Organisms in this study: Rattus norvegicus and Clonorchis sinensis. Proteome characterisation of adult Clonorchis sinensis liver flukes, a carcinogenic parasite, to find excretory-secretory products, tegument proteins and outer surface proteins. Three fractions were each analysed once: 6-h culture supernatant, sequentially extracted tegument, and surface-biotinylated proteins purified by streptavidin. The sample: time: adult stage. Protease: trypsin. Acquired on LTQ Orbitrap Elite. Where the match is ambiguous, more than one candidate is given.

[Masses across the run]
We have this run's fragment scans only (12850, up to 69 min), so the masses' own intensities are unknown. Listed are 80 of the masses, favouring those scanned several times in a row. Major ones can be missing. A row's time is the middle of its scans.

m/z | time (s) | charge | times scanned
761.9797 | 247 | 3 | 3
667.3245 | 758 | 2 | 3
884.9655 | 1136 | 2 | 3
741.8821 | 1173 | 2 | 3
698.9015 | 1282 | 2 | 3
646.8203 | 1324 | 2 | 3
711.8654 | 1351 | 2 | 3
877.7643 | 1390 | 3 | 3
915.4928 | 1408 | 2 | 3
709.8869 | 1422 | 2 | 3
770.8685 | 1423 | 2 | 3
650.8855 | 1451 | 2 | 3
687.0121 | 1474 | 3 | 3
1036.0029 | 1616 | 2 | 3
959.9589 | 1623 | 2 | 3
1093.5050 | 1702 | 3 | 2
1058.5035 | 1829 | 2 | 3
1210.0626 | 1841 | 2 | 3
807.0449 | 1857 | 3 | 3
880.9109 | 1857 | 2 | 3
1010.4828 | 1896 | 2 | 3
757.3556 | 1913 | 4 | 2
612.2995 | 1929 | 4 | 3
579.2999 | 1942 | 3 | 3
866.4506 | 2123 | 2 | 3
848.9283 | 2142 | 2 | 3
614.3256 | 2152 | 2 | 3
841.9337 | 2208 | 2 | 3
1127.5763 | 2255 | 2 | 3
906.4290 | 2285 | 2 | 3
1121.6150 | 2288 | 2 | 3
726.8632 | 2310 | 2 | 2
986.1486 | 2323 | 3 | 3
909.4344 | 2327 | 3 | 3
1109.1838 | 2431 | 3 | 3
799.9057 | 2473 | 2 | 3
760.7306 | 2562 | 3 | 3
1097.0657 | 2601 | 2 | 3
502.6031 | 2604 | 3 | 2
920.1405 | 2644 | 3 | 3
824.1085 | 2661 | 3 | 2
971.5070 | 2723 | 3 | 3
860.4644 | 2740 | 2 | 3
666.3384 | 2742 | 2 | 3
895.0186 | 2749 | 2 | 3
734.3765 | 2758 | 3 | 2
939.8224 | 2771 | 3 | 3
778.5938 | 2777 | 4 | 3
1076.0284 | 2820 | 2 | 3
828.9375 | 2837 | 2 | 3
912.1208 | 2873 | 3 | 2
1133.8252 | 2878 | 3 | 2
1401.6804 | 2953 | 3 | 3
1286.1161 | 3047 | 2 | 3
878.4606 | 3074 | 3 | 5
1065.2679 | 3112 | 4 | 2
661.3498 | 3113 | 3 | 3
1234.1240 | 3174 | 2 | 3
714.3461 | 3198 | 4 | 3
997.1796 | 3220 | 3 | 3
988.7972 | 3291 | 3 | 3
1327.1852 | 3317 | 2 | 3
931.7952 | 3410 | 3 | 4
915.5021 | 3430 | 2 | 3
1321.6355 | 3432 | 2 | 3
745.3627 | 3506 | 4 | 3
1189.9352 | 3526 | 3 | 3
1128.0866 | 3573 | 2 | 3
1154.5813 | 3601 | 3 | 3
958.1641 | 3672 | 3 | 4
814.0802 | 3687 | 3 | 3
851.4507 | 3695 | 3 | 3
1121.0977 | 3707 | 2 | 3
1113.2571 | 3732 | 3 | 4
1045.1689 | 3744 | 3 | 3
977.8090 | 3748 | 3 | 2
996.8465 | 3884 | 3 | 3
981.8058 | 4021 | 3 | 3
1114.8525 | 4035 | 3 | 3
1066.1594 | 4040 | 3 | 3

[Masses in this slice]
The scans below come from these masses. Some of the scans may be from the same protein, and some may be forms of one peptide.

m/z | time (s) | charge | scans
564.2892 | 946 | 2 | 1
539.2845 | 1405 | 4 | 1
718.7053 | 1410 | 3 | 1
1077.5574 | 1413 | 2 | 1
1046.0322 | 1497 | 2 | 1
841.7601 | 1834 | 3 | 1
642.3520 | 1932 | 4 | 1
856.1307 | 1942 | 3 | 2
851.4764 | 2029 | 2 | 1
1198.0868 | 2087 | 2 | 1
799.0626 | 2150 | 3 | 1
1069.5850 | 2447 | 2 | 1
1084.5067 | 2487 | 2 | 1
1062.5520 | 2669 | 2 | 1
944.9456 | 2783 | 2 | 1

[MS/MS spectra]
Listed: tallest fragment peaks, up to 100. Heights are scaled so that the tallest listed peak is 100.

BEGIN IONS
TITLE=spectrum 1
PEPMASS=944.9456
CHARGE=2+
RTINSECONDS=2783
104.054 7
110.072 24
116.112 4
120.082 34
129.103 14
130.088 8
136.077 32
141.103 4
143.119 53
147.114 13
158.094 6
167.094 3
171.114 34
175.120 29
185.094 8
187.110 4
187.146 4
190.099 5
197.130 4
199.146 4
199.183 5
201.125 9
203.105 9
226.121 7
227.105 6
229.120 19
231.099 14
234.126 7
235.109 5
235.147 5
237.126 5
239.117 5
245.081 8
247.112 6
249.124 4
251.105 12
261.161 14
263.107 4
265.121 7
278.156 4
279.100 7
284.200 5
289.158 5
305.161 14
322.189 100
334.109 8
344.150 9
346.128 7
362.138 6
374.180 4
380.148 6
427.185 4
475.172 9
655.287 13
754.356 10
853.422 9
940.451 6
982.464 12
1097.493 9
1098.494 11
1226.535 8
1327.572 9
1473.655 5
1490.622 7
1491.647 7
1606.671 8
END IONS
Identified fragments:
175.120  y1 +R
322.189  y2 +F
655.287  y5 +SMD
754.356  y6 +V
853.422  y7 +V
982.464  y8 +E
1097.493  y9 +D
1226.535  y10 +E
1327.572  y11 +T
1490.622  y12 +Y
171.114  b2 +GI
284.200  b3 +L
158.094  y1-NH3
305.161  y2-NH3
143.119  a2
201.125  int. LD-CO
203.105  int. TE-CO
229.120  int. LD
231.099  int. TE
237.126  int. YT-CO
251.105  int. DY-CO
265.121  int. YT
279.100  int. DY
334.109  int. SMD
380.148  int. DYT
104.054  imm. M
120.082  imm. F
136.077  imm. Y
1098.494  y9 iso1
Sequences that fit:
1. GILDYTEDEVVSMDFR	0.99
Protein: Glyceraldehyde-3-phosphate dehydrogenase (CSKR_101937, A0A8T1MGG4)

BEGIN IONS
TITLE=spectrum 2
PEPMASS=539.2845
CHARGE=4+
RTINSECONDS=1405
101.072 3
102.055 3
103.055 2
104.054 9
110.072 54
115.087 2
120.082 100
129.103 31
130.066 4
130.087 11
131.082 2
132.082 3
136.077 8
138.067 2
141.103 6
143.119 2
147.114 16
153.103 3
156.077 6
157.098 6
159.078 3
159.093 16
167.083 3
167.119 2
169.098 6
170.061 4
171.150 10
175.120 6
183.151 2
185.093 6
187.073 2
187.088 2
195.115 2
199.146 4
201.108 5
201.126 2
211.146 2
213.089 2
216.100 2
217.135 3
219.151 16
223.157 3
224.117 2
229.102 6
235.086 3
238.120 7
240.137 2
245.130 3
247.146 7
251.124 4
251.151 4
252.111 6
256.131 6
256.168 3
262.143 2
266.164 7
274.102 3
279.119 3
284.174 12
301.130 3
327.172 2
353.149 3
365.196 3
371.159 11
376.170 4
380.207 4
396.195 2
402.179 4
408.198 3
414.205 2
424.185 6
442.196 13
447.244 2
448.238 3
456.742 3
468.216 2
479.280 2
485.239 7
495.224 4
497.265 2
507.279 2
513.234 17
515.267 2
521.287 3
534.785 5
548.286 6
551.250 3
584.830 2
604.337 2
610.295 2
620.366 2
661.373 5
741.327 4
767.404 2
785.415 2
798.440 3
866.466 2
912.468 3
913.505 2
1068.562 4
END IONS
Identified fragments:
147.114  y1 +K
284.174  y2 +H
447.244  y3 +Y
548.286  y4 +T
661.373  y5 +L
798.440  y6 +H
912.468  y7 +N
456.742  y7++
1068.562  y9 +GV
534.785  y9++
169.098  b2 +AP
256.131  b3 +S
327.172  b4 +A
442.196  b5 +D
513.234  b6 +A
610.295  b7 +P
741.327  b8 +M
129.103  y1-H2O
130.087  y1-NH3
266.164  y2-H2O
497.265  y8-H2O++
238.120  b3-H2O
424.185  b5-H2O
495.224  b6-H2O
141.103  a2
485.239  a6
131.082  int. SA-CO
157.098  int. VG
159.078  int. SA
167.083  int. PS-H2O
171.150  int. VV-CO
185.093  int. PS
187.073  int. AD
199.146  int. VV
201.108  int. PM-CO
219.151  int. FV-CO
223.157  int. HL-CO
224.117  int. NH-CO
229.102  int. PM
247.146  int. FV
251.124  int. MF-CO
251.151  int. HL
252.111  int. NH
256.168  int. VVG
279.119  int. MF
301.130  int. YH
365.196  int. NHL
371.159  int. PSAD
376.170  int. PMF
402.179  int. TYH
515.267  int. HLTY
104.054  imm. M
110.072  imm. H
120.082  imm. F
136.077  imm. Y
Sequences that fit:
1. APSADAPMFVVGVNHLTYHK	0.99
Protein: Glyceraldehyde-3-phosphate dehydrogenase (CSKR_101937, A0A8T1MGG4)

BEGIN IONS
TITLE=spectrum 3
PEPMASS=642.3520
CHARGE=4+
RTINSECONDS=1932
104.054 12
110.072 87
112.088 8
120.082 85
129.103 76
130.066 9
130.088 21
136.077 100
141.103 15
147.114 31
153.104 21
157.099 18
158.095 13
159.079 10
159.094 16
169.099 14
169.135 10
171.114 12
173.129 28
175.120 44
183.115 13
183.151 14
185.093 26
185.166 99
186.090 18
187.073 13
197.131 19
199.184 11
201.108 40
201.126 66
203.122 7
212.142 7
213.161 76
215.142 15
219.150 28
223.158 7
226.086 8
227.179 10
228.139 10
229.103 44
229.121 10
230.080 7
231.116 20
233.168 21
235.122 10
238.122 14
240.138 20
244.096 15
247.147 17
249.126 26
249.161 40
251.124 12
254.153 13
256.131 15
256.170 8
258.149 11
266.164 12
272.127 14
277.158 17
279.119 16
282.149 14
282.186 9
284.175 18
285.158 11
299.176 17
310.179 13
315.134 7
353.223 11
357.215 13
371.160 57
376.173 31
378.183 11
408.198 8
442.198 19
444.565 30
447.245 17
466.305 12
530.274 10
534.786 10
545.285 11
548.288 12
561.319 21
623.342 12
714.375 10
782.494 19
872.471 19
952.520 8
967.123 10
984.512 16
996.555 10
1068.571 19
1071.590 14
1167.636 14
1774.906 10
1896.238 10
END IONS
Compared with scan 2, the neutral mass is about 412.27 Da heavier. The peaks in common include scan 2's y1, y2, y3, y4, y9 and y9++.
Identified fragments:
147.114  y1 +K
284.175  y2 +H
447.245  y3 +Y
548.288  y4 +T
1068.571  y9
534.786  y9++
1167.636  y10 +V
213.161  b2 +VI
129.103  y1-H2O
130.088  y1-NH3
266.164  y2-H2O
530.274  y4-H2O
984.512  y18-H2O++
466.305  b5-H2O
185.166  a2
238.122  int. SAP-H2O
256.131  int. SAP
371.160  int. PSAD
376.173  int. PMF
442.198  int. PSADA
104.054  imm. M
110.072  imm. H
120.082  imm. F
136.077  imm. Y
Sequences that fit:
1. VIISAPSADAPMFVVGVNHLTYHK	0.90
Protein: Glyceraldehyde-3-phosphate dehydrogenase (CSKR_101937, A0A8T1MGG4)

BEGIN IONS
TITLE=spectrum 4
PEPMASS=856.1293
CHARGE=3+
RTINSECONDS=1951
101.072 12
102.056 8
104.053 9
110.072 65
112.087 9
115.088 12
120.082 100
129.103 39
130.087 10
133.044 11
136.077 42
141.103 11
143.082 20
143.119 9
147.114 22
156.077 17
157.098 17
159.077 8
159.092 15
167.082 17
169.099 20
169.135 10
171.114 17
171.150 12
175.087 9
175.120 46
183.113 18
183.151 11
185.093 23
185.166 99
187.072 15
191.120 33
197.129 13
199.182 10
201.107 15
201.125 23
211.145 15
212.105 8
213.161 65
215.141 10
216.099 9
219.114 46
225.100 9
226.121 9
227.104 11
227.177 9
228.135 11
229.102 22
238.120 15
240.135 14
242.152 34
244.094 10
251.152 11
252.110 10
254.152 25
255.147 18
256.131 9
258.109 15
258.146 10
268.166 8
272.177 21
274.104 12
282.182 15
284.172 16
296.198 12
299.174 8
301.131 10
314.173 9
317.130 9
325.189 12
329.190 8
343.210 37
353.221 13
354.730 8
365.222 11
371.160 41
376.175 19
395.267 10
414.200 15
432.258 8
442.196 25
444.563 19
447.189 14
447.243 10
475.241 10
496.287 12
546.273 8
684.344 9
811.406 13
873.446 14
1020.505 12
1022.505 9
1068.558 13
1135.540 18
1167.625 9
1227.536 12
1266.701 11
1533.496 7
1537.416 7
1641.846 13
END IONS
Same neutral mass as scan 3, at another charge and at about the same time. Recurring here: scan 3's b2, y1, y2, y3, y9 and y10.
Identified fragments:
147.114  y1 +K
284.172  y2 +H
447.243  y3 +Y
1068.558  y9
1167.625  y10 +V
1266.701  y11 +V
1641.846  y14 +PMF
213.161  b2 +VI
129.103  y1-H2O
130.087  y1-NH3
395.267  b4-H2O
185.166  a2
238.120  int. SAP-H2O
256.131  int. SAP
258.109  int. ADA
274.104  int. SAD
371.160  int. PSAD
442.196  int. PSADA
475.241  int. PMFV
104.053  imm. M
110.072  imm. H
120.082  imm. F
136.077  imm. Y
Sequences that fit:
1. VIISAPSADAPMFVVGVNHLTYHK	0.90
Protein: Glyceraldehyde-3-phosphate dehydrogenase (CSKR_101937, A0A8T1MGG4)

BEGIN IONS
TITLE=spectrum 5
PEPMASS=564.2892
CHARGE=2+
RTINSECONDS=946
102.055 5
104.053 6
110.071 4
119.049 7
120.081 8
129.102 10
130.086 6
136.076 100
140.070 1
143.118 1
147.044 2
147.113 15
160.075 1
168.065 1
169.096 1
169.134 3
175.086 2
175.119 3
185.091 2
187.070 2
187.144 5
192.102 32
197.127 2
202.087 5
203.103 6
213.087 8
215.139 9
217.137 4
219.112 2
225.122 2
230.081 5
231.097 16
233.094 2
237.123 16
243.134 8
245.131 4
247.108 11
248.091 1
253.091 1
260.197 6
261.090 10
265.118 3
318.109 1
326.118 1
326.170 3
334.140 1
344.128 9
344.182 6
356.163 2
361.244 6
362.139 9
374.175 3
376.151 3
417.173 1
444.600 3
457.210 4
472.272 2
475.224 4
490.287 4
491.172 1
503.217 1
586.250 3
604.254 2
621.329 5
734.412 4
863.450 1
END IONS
Identified fragments:
147.113  y1 +K
260.197  y2 +I
361.244  y3 +T
490.287  y4 +E
621.329  y5 +M
734.412  y6 +I
863.450  y7 +E
265.118  b2 +YT
129.102  y1-H2O
130.086  y1-NH3
472.272  y4-H2O
247.108  b2-H2O
376.151  b3-H2O
237.123  a2
187.144  int. TI-CO
197.127  int. TI-H2O
203.103  int. TE-CO
213.087  int. TE-H2O
215.139  int. TI
217.137  int. IM-CO
225.122  int. EI-H2O
231.097  int. TE
233.094  int. ME-CO
243.134  int. EI
245.131  int. IM
261.090  int. ME
326.170  int. TEI-H2O
344.128  int. MET-H2O
344.182  int. TEI
356.163  int. EIM-H2O
362.139  int. MET
374.175  int. EIM
475.224  int. TEIM
503.217  int. EIME
102.055  imm. E
104.053  imm. M
136.076  imm. Y
Sequences that fit:
1. YTEIMETIK	0.99
Protein: Glyceraldehyde-3-phosphate dehydrogenase (CSKR_101937, A0A8T1MGG4)

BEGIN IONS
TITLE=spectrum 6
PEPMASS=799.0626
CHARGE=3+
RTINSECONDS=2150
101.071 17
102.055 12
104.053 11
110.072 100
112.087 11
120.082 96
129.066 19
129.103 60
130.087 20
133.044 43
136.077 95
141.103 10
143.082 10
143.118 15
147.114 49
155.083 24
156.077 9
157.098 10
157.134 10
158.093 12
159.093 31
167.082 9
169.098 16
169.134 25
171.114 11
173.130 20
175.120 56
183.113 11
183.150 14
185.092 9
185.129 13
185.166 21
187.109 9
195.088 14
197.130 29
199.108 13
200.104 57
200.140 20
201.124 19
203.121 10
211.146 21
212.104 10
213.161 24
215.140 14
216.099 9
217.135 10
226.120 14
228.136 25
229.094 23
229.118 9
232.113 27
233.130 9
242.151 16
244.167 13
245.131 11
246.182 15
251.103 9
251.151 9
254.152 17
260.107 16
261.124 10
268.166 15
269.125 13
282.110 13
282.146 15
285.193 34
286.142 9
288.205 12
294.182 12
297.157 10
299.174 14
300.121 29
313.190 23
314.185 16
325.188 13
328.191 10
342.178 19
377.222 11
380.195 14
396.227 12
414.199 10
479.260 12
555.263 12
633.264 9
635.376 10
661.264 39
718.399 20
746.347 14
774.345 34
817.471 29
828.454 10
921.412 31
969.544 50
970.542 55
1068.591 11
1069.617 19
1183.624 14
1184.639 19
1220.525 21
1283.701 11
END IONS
Identified fragments:
147.114  y1 +K
246.182  y2 +V
377.222  y3 +M
718.399  y7
817.471  y8 +V
661.264  b6
774.345  b7 +I
921.412  b8 +F
1220.525  b11 +PSD
129.103  y1-H2O
130.087  y1-NH3
251.103  a2
633.264  a6
746.347  a7
229.094  int. GGN
282.110  int. PSD-H2O
300.121  int. PSD
313.190  int. VVGG
342.178  int. GGNL
104.053  imm. M
110.072  imm. H
120.082  imm. F
133.044  imm. C(cam)
136.077  imm. Y
Sequences that fit:
1. YDSTHGIFPSDVC(+57.02)VVGGNLMVK	0.90
Protein: Glyceraldehyde-3-phosphate dehydrogenase (CSKR_101937, A0A8T1MGG4)

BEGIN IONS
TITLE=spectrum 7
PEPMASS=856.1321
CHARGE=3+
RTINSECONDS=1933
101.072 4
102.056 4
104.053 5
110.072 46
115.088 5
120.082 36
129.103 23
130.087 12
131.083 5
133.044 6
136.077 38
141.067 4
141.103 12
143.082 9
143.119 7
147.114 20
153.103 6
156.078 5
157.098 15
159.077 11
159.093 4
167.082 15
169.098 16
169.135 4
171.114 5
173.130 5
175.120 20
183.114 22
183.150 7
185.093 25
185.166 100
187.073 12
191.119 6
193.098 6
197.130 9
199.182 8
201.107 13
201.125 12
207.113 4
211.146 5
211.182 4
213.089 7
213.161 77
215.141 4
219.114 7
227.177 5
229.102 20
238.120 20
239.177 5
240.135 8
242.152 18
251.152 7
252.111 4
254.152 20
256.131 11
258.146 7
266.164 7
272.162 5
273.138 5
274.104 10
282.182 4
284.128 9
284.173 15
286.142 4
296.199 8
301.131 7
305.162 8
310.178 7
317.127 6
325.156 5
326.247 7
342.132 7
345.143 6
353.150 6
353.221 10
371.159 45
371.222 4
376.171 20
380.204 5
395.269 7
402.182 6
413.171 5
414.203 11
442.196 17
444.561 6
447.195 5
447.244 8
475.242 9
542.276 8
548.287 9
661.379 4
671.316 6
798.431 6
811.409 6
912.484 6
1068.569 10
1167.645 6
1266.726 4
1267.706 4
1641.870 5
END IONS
The same neutral mass as scan 3, in a different charge state and at about the same time. Shared peaks include that scan's b2, y1, y2, y3, y4, y9 and y10.
Identified fragments:
147.114  y1 +K
284.173  y2 +H
447.244  y3 +Y
548.287  y4 +T
661.379  y5 +L
798.431  y6 +H
912.484  y7 +N
1068.569  y9 +GV
1167.645  y10 +V
1641.870  y14
213.161  b2 +VI
326.247  b3 +I
129.103  y1-H2O
130.087  y1-NH3
266.164  y2-H2O
395.269  b4-H2O
185.166  a2
238.120  int. SAP-H2O
254.152  int. ISA-H2O
256.131  int. SAP
272.162  int. ISA
274.104  int. SAD
284.128  int. DAP
345.143  int. SADA
371.159  int. PSAD
376.171  int. PMF
402.182  int. TYH
442.196  int. PSADA
475.242  int. PMFV
104.053  imm. M
110.072  imm. H
120.082  imm. F
136.077  imm. Y
Sequences that fit:
1. VIISAPSADAPMFVVGVNHLTYHK	0.99
Protein: Glyceraldehyde-3-phosphate dehydrogenase (CSKR_101937, A0A8T1MGG4)

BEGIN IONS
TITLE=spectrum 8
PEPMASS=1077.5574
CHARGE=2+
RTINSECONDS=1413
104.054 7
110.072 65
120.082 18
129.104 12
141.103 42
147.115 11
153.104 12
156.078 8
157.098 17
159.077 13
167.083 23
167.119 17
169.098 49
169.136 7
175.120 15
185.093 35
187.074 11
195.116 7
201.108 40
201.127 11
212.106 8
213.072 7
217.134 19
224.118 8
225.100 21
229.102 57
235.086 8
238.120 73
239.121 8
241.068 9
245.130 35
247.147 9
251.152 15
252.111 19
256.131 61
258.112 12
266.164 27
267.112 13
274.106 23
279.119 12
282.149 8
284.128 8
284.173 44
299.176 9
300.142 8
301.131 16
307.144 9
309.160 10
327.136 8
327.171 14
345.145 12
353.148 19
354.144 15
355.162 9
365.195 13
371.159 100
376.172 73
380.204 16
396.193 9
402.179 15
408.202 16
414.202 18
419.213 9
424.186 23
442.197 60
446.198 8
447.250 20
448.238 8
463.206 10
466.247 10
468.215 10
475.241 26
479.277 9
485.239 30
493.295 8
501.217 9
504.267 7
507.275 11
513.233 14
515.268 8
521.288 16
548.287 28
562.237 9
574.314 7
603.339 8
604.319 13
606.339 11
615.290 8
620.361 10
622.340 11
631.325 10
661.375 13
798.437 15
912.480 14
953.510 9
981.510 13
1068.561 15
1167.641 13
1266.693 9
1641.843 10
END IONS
Same neutral mass as scan 2, at another charge and at about the same time. The peaks in common include scan 2's b6, y1, y2, y4, y5, y6, y7 and y9.
Identified fragments:
147.115  y1 +K
284.173  y2 +H
548.287  y4 +TY
661.375  y5 +L
798.437  y6 +H
912.480  y7 +N
1068.561  y9 +GV
1167.641  y10 +V
1266.693  y11 +V
1641.843  y14 +PMF
169.098  b2 +AP
256.131  b3 +S
327.171  b4 +A
442.197  b5 +D
513.233  b6 +A
129.104  y1-H2O
266.164  y2-H2O
238.120  b3-H2O
309.160  b4-H2O
424.186  b5-H2O
141.103  a2
414.202  a5
485.239  a6
258.112  int. ADA
274.106  int. SAD
284.128  int. DAP
300.142  int. APM
345.145  int. SADA
355.162  int. ADAP
365.195  int. NHL
371.159  int. PSAD
376.172  int. PMF
402.179  int. TYH
408.202  int. GVNH
466.247  int. NHLT
475.241  int. PMFV
515.268  int. HLTY
574.314  int. PMFVV
104.054  imm. M
110.072  imm. H
120.082  imm. F
Sequences that fit:
1. APSADAPMFVVGVNHLTYHK	0.99
Protein: Glyceraldehyde-3-phosphate dehydrogenase (CSKR_101937, A0A8T1MGG4)

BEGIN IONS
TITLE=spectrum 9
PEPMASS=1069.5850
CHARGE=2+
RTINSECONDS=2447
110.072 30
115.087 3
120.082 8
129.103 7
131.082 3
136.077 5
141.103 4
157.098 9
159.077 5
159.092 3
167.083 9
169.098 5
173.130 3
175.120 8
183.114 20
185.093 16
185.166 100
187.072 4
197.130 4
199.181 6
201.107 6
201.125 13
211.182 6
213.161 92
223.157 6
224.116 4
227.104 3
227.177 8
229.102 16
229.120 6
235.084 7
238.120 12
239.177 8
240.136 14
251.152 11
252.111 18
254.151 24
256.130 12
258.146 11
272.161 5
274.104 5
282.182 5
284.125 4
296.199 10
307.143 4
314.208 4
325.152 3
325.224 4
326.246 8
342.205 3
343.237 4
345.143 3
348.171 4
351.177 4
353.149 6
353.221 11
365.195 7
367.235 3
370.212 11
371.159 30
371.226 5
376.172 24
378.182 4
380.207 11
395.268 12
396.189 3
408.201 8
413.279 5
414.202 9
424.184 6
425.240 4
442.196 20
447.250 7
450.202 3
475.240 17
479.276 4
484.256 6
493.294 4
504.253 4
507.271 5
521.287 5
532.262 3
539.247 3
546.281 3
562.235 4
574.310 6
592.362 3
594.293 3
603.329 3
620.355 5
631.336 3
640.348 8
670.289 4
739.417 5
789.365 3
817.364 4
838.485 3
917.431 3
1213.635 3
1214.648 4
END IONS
Compared with scan 4, this peptide measures about 428.21 Da lighter. The peaks in common include scan 4's b2. Moved by the same mass: that scan's y9 to 640.348 (y6 here), y10 to 739.417 (y7 here), y11 to 838.485 (y8 here).
Identified fragments:
370.212  y3 +HLT
484.256  y4 +N
640.348  y6 +GV
739.417  y7 +V
838.485  y8 +V
213.161  b2 +VI
326.246  b3 +I
413.279  b4 +S
395.268  b4-H2O
185.166  a2
238.120  int. SAP-H2O
254.151  int. ISA-H2O
256.130  int. SAP
272.161  int. ISA
274.104  int. SAD
284.125  int. DAP
296.199  int. IIS-H2O
314.208  int. IIS
345.143  int. SADA
365.195  int. NHL
371.159  int. PSAD
376.172  int. PMF
408.201  int. GVNH
442.196  int. PSADA
475.240  int. PMFV
539.247  int. PSADAP
574.310  int. PMFVV
631.336  int. PMFVVG
110.072  imm. H
120.082  imm. F
Sequences that fit:
1. VIISAPSADAPMFVVGVNHLT	0.90
Protein: Glyceraldehyde-3-phosphate dehydrogenase (CSKR_101937, A0A8T1MGG4)

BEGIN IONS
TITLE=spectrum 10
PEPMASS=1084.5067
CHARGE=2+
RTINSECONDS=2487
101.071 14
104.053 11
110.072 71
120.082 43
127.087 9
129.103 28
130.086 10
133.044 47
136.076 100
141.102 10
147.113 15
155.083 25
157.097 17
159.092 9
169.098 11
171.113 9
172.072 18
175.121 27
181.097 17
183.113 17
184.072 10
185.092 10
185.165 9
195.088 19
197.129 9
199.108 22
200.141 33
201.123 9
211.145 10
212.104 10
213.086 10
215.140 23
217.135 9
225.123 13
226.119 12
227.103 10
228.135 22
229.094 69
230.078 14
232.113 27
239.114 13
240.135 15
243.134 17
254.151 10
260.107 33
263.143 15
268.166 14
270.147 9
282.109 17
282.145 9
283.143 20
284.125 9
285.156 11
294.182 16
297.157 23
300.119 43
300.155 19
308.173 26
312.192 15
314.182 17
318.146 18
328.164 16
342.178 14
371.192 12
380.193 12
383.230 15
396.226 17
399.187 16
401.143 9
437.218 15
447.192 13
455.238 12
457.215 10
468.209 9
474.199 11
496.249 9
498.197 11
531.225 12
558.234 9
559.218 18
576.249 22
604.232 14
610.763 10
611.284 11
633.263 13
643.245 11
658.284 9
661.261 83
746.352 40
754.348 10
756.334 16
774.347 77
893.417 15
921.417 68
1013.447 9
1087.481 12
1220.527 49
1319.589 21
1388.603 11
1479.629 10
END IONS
Compared with scan 6, the neutral mass is about 227.17 Da lighter. Shared peaks include that scan's b6, b7, b8 and b11.
Identified fragments:
263.143  y2 +LM
604.232  b5
661.261  b6 +G
774.347  b7 +I
921.417  b8 +F
1220.527  b11 +PSD
610.763  b11++
1319.589  b12 +V
1479.629  b13 +C(+57.02)
474.199  y5-NH3
893.417  y17-NH3++
643.245  b6-H2O
756.334  b7-H2O
1087.481  b10-H2O
633.263  a6
746.352  a7
229.094  int. GGN
282.109  int. PSD-H2O
285.156  int. GNL
300.119  int. PSD
308.173  int. HGI
328.164  int. VGGN
342.178  int. GGNL
399.187  int. PSDV
447.192  int. FPSD
559.218  int. PSDVC(+57.02)
658.284  int. PSDVC(+57.02)V
104.053  imm. M
110.072  imm. H
120.082  imm. F
133.044  imm. C(cam)
136.076  imm. Y
Sequences that fit:
1. YDSTHGIFPSDVC(+57.02)VVGGNLM	0.90
Protein: Glyceraldehyde-3-phosphate dehydrogenase (CSKR_101937, A0A8T1MGG4)

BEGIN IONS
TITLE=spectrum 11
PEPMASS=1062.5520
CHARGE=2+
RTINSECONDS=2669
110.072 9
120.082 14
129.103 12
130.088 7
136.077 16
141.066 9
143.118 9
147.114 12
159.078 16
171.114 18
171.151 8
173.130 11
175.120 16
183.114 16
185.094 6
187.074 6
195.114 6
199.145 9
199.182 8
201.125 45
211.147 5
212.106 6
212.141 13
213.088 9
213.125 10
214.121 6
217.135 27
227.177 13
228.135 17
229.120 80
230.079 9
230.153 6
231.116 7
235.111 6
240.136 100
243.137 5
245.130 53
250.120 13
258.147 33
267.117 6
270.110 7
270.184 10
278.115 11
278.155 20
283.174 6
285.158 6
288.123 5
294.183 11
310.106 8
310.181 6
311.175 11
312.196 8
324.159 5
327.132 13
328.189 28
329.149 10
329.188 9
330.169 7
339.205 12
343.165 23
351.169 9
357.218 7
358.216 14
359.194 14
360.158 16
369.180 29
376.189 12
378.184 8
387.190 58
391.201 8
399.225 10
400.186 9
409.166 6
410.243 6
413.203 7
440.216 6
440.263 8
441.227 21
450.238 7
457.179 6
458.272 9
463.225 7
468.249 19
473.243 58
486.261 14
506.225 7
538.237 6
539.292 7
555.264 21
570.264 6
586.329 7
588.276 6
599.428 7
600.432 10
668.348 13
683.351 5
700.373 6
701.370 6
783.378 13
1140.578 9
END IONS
Identified fragments:
147.114  y1 +K
278.155  y2 +M
555.264  y4 +NY
668.348  y5 +L
783.378  y6 +D
1140.578  y9 +PFI
159.078  b2 +GT
258.147  b3 +V
387.190  b4 +E
486.261  b5 +V
129.103  y1-H2O
130.088  y1-NH3
538.237  y4-NH3
141.066  b2-H2O
240.136  b3-H2O
369.180  b4-H2O
468.249  b5-H2O
230.153  a3
359.194  a4
270.184  int. VVA
285.158  int. AVN
310.181  int. VEV-H2O
327.132  int. NDP
328.189  int. VEV
329.149  int. VND
330.169  int. TVE
343.165  int. DLN
358.216  int. PFI
360.158  int. DPF
376.189  int. FID
391.201  int. LNY
399.225  int. EVVA
400.186  int. AVND
473.243  int. DPFI
506.225  int. DLNY
586.329  int. PFIDL
700.373  int. PFIDLN
120.082  imm. F
136.077  imm. Y
Sequences that fit:
1. GTVEVVAVNDPFIDLNYMK	0.99
Protein: Glyceraldehyde-3-phosphate dehydrogenase (CSKR_101937, A0A8T1MGG4)

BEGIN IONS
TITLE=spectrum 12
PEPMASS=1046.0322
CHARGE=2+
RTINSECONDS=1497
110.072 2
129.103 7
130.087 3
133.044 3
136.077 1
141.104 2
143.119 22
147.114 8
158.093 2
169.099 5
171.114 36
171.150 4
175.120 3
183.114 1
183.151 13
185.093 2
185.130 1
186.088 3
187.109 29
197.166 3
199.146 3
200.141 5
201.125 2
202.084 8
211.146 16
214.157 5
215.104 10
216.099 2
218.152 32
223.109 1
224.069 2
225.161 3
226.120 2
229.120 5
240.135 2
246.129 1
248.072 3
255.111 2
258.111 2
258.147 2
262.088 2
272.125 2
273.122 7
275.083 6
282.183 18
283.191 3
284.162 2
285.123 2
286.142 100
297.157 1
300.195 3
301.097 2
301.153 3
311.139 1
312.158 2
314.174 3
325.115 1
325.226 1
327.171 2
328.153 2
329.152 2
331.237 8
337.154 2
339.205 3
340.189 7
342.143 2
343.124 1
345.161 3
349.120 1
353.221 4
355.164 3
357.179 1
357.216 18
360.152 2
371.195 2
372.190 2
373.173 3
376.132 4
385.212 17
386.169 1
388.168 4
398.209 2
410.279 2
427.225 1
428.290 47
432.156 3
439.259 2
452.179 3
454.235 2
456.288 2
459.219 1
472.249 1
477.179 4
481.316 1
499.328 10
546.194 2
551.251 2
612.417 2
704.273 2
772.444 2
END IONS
Identified fragments:
147.114  y1 +K
218.152  y2 +A
331.237  y3 +L
428.290  y4 +P
499.328  y5 +A
612.417  y6 +L
772.444  y7 +C(+57.02)
171.114  b2 +GL
286.142  b3 +D
385.212  b4 +V
129.103  y1-H2O
130.087  y1-NH3
200.141  y2-H2O
201.125  y2-NH3
410.279  y4-H2O
143.119  a2
258.147  a3
357.216  a4
141.104  int. AP-CO
158.093  int. NA-CO
169.099  int. AP
171.150  int. VV-CO
183.151  int. PL-CO
185.130  int. LA
186.088  int. NA
187.109  int. VS
199.146  int. VV
202.084  int. SN
211.146  int. PL
215.104  int. DV
216.099  int. TN
229.120  int. LD
248.072  int. SC(+57.02)
255.111  int. SNA-H2O
262.088  int. C(+57.02)T
273.122  int. SNA
275.083  int. NC(+57.02)
282.183  int. LAP
301.153  int. VSN
314.174  int. DVV
345.161  int. C(+57.02)LA
349.120  int. SC(+57.02)T
353.221  int. APLA
360.152  int. SNAS
372.190  int. VSNA
376.132  int. TNC(+57.02)
388.168  int. NC(+57.02)L
477.179  int. C(+57.02)TTN
133.044  imm. C(cam)
Sequences that fit:
1. GLDVVSNASC(+57.02)TTNC(+57.02)LAPLAK	0.98
Protein: Glyceraldehyde-3-phosphate dehydrogenase (CSKR_101937, A0A8T1MGG4)

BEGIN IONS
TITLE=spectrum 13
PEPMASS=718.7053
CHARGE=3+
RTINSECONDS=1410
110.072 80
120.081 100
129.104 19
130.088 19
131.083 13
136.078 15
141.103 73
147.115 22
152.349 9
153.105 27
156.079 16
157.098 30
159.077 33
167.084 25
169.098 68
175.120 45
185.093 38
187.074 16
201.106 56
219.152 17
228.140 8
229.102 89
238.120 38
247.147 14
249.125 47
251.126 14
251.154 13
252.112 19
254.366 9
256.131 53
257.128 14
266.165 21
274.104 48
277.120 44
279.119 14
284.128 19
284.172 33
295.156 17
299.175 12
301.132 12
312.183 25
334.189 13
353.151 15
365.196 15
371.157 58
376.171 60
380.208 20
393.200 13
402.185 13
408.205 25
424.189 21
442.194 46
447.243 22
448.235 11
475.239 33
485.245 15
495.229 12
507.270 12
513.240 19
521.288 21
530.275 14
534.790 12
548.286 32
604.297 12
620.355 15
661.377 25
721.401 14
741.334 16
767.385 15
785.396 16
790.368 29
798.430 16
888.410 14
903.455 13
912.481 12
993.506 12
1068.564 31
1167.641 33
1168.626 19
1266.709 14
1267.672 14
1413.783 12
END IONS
Same neutral mass as scan 8, in a different charge state and at about the same time. The peaks in common include scan 8's y2, y4, y5, y6, y7, y9, y10 and y11.
Identified fragments:
147.115  y1 +K
284.172  y2 +H
447.243  y3 +Y
548.286  y4 +T
661.377  y5 +L
798.430  y6 +H
912.481  y7 +N
1068.564  y9 +GV
534.790  y9++
1167.641  y10 +V
1266.709  y11 +V
1413.783  y12 +F
993.506  y18++
169.098  b2 +AP
256.131  b3 +S
442.194  b5 +AD
513.240  b6 +A
741.334  b8 +PM
888.410  b9 +F
129.104  y1-H2O
130.088  y1-NH3
266.165  y2-H2O
530.275  y4-H2O
448.235  y7-NH3++
238.120  b3-H2O
424.189  b5-H2O
495.229  b6-H2O
141.103  a2
228.140  a3
485.245  a6
131.083  int. SA-CO
157.098  int. VG
159.077  int. SA
167.084  int. PS-H2O
185.093  int. PS
187.074  int. AD
201.106  int. PM-CO
219.152  int. FV-CO
229.102  int. PM
247.147  int. FV
251.126  int. MF-CO
251.154  int. HL
252.112  int. NH
274.104  int. SAD
279.119  int. MF
284.128  int. DAP
301.132  int. YH
365.196  int. NHL
371.157  int. PSAD
376.171  int. PMF
402.185  int. TYH
408.205  int. GVNH
110.072  imm. H
120.081  imm. F
136.078  imm. Y
Sequences that fit:
1. APSADAPMFVVGVNHLTYHK	0.99
Protein: Glyceraldehyde-3-phosphate dehydrogenase (CSKR_101937, A0A8T1MGG4)

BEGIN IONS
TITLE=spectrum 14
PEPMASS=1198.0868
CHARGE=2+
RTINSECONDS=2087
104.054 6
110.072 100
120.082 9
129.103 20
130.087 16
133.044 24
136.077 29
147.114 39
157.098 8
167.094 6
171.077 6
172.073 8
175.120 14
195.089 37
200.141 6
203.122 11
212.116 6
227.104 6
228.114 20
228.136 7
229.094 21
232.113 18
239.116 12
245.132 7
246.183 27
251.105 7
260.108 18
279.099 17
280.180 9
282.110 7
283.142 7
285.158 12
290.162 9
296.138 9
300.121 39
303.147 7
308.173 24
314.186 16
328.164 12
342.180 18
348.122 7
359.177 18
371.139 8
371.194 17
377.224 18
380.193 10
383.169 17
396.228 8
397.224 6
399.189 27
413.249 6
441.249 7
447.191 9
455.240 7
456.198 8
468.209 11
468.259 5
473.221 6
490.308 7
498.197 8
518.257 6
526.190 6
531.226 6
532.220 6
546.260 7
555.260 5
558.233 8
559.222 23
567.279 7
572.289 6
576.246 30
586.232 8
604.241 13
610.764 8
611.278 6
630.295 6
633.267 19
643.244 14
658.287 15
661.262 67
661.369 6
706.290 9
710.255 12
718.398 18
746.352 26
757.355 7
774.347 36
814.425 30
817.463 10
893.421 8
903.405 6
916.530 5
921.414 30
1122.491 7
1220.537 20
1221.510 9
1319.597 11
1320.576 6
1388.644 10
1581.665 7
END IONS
Same neutral mass as scan 6, at another charge. Shared peaks include that scan's b7, b8, b11, y1, y2, y3, y7 and y8.
Identified fragments:
147.114  y1 +K
246.183  y2 +V
377.224  y3 +M
490.308  y4 +L
661.369  y6 +GN
718.398  y7 +G
817.463  y8 +V
916.530  y9 +V
279.099  b2 +YD
604.241  b5 +STH
661.262  b6 +G
774.347  b7 +I
921.414  b8 +F
1220.537  b11 +PSD
610.764  b11++
1319.597  b12 +V
129.103  y1-H2O
130.087  y1-NH3
348.122  b3-H2O
586.232  b5-H2O
643.244  b6-H2O
903.405  b8-H2O
251.105  a2
576.246  a5
633.267  a6
746.352  a7
893.421  a8
229.094  int. GGN
282.110  int. PSD-H2O
285.158  int. GNL
296.138  int. THG
300.121  int. PSD
308.173  int. HGI
328.164  int. VGGN
342.180  int. GGNL
359.177  int. VC(+57.02)V
383.169  int. STHG
399.189  int. PSDV
447.191  int. FPSD
455.240  int. HGIF
559.222  int. PSDVC(+57.02)
658.287  int. PSDVC(+57.02)V
104.054  imm. M
110.072  imm. H
120.082  imm. F
133.044  imm. C(cam)
136.077  imm. Y
Sequences that fit:
1. YDSTHGIFPSDVC(+57.02)VVGGNLMVK	0.99
Protein: Glyceraldehyde-3-phosphate dehydrogenase (CSKR_101937, A0A8T1MGG4)

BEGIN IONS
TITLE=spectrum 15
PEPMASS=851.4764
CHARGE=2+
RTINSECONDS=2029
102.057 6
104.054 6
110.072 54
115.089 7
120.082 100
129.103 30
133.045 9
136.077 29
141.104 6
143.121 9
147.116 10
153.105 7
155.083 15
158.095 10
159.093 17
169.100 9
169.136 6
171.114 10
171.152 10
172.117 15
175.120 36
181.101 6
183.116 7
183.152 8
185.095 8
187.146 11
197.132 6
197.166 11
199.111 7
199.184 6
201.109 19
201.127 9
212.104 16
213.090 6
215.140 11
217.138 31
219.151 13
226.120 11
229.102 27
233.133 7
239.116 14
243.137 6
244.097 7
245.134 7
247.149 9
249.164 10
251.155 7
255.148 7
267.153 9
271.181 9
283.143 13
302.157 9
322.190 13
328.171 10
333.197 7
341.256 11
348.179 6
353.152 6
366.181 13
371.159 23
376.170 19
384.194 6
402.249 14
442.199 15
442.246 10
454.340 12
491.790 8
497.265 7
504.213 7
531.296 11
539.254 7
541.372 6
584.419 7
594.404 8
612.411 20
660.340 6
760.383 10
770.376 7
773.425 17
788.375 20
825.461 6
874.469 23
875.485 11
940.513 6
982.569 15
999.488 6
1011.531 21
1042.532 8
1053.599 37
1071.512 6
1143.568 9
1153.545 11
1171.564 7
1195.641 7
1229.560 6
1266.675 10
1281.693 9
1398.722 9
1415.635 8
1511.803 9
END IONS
Identified fragments:
341.256  b3 +KVI
454.340  b4 +I
541.372  b5 +S
612.411  b6 +A
982.569  b10
1053.599  b11 +A
1281.693  b13 +PM
594.404  b6-H2O
584.419  a6
104.054  imm. M
120.082  imm. F
Sequences that fit:
1. KVIISAPSADAPMFVVG	0.85
Protein: Glyceraldehyde-3-phosphate dehydrogenase (CSKR_101937, A0A8T1MGG4)

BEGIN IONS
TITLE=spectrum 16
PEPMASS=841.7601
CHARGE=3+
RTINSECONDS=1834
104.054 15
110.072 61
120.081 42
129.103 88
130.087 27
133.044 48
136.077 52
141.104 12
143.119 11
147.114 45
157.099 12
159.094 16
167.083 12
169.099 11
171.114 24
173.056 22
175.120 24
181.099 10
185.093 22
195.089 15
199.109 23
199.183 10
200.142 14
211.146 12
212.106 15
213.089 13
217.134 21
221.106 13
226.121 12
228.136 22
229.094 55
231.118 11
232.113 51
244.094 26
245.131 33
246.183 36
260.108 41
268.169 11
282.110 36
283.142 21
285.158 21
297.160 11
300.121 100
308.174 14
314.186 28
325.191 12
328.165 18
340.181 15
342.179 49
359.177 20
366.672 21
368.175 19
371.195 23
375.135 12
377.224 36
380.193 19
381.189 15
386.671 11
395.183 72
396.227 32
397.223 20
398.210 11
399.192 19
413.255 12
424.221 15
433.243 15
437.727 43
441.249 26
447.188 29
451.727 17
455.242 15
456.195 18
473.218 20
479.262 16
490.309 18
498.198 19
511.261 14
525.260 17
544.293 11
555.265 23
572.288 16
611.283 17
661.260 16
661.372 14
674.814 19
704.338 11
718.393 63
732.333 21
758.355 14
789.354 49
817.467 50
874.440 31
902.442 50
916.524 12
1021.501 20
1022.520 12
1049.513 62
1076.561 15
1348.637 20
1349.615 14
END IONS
Compared with scan 6, this peptide measures about 128.09 Da heavier. Shared peaks include that scan's y1, y2, y3, y7 and y8. Moved by the same mass: scan 6's b6 to 789.354 (b7 here), b7 to 902.442 (b8 here), b8 to 1049.513 (b9 here), b11 to 1348.637 (b12 here).
Identified fragments:
147.114  y1 +K
246.183  y2 +V
377.224  y3 +M
490.309  y4 +L
661.372  y6 +GN
718.393  y7 +G
817.467  y8 +V
916.524  y9 +V
1076.561  y10 +C(+57.02)
732.333  b6
366.672  b6++
789.354  b7 +G
395.183  b7++
902.442  b8 +I
451.727  b8++
1049.513  b9 +F
525.260  b9++
1348.637  b12 +PSD
674.814  b12++
129.103  y1-H2O
130.087  y1-NH3
386.671  b7-NH3++
704.338  a6
229.094  int. GGN
282.110  int. PSD-H2O
285.158  int. GNL
300.121  int. PSD
308.174  int. HGI
328.165  int. VGGN
342.179  int. GGNL
359.177  int. VC(+57.02)V
375.135  int. DVC(+57.02)
399.192  int. PSDV
447.188  int. FPSD
455.242  int. HGIF
104.054  imm. M
110.072  imm. H
120.081  imm. F
133.044  imm. C(cam)
136.077  imm. Y
Sequences that fit:
1. KYDSTHGIFPSDVC(+57.02)VVGGNLMVK	0.99
Protein: Glyceraldehyde-3-phosphate dehydrogenase (CSKR_101937, A0A8T1MGG4)

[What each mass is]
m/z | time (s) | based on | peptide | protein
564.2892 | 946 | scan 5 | YTEIMETIK | Glyceraldehyde-3-phosphate dehydrogenase (A0A8T1MGG4)
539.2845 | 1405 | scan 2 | APSADAPMFVVGVNHLTYHK | Glyceraldehyde-3-phosphate dehydrogenase (A0A8T1MGG4)
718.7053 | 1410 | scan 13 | APSADAPMFVVGVNHLTYHK | Glyceraldehyde-3-phosphate dehydrogenase (A0A8T1MGG4)
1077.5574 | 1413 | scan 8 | APSADAPMFVVGVNHLTYHK | Glyceraldehyde-3-phosphate dehydrogenase (A0A8T1MGG4)
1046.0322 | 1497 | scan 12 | GLDVVSNASC(+57.02)TTNC(+57.02)LAPLAK | Glyceraldehyde-3-phosphate dehydrogenase (A0A8T1MGG4)
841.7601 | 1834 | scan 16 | KYDSTHGIFPSDVC(+57.02)VVGGNLMVK | Glyceraldehyde-3-phosphate dehydrogenase (A0A8T1MGG4)
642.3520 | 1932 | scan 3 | VIISAPSADAPMFVVGVNHLTYHK | Glyceraldehyde-3-phosphate dehydrogenase (A0A8T1MGG4)
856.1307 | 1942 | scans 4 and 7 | VIISAPSADAPMFVVGVNHLTYHK | Glyceraldehyde-3-phosphate dehydrogenase (A0A8T1MGG4)
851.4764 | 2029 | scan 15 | KVIISAPSADAPMFVVG | Glyceraldehyde-3-phosphate dehydrogenase (A0A8T1MGG4)
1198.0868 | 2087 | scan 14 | YDSTHGIFPSDVC(+57.02)VVGGNLMVK | Glyceraldehyde-3-phosphate dehydrogenase (A0A8T1MGG4)
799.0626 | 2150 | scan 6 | YDSTHGIFPSDVC(+57.02)VVGGNLMVK | Glyceraldehyde-3-phosphate dehydrogenase (A0A8T1MGG4)
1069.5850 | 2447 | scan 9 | VIISAPSADAPMFVVGVNHLT | Glyceraldehyde-3-phosphate dehydrogenase (A0A8T1MGG4)
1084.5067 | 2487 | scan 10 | YDSTHGIFPSDVC(+57.02)VVGGNLM | Glyceraldehyde-3-phosphate dehydrogenase (A0A8T1MGG4)
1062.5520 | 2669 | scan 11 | GTVEVVAVNDPFIDLNYMK | Glyceraldehyde-3-phosphate dehydrogenase (A0A8T1MGG4)
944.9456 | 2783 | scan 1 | GILDYTEDEVVSMDFR | Glyceraldehyde-3-phosphate dehydrogenase (A0A8T1MGG4)

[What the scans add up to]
- Scans 1, 2, 3, 4, 5, 6, 7, 8, 9, 10, 11, 12, 13, 14, 15 and 16: 11 peptides of Glyceraldehyde-3-phosphate dehydrogenase (CSKR_101937, A0A8T1MGG4). These scans cover residues 26-44, 48-70, 118-162, 255-263 and 272-287 of its 337 residues.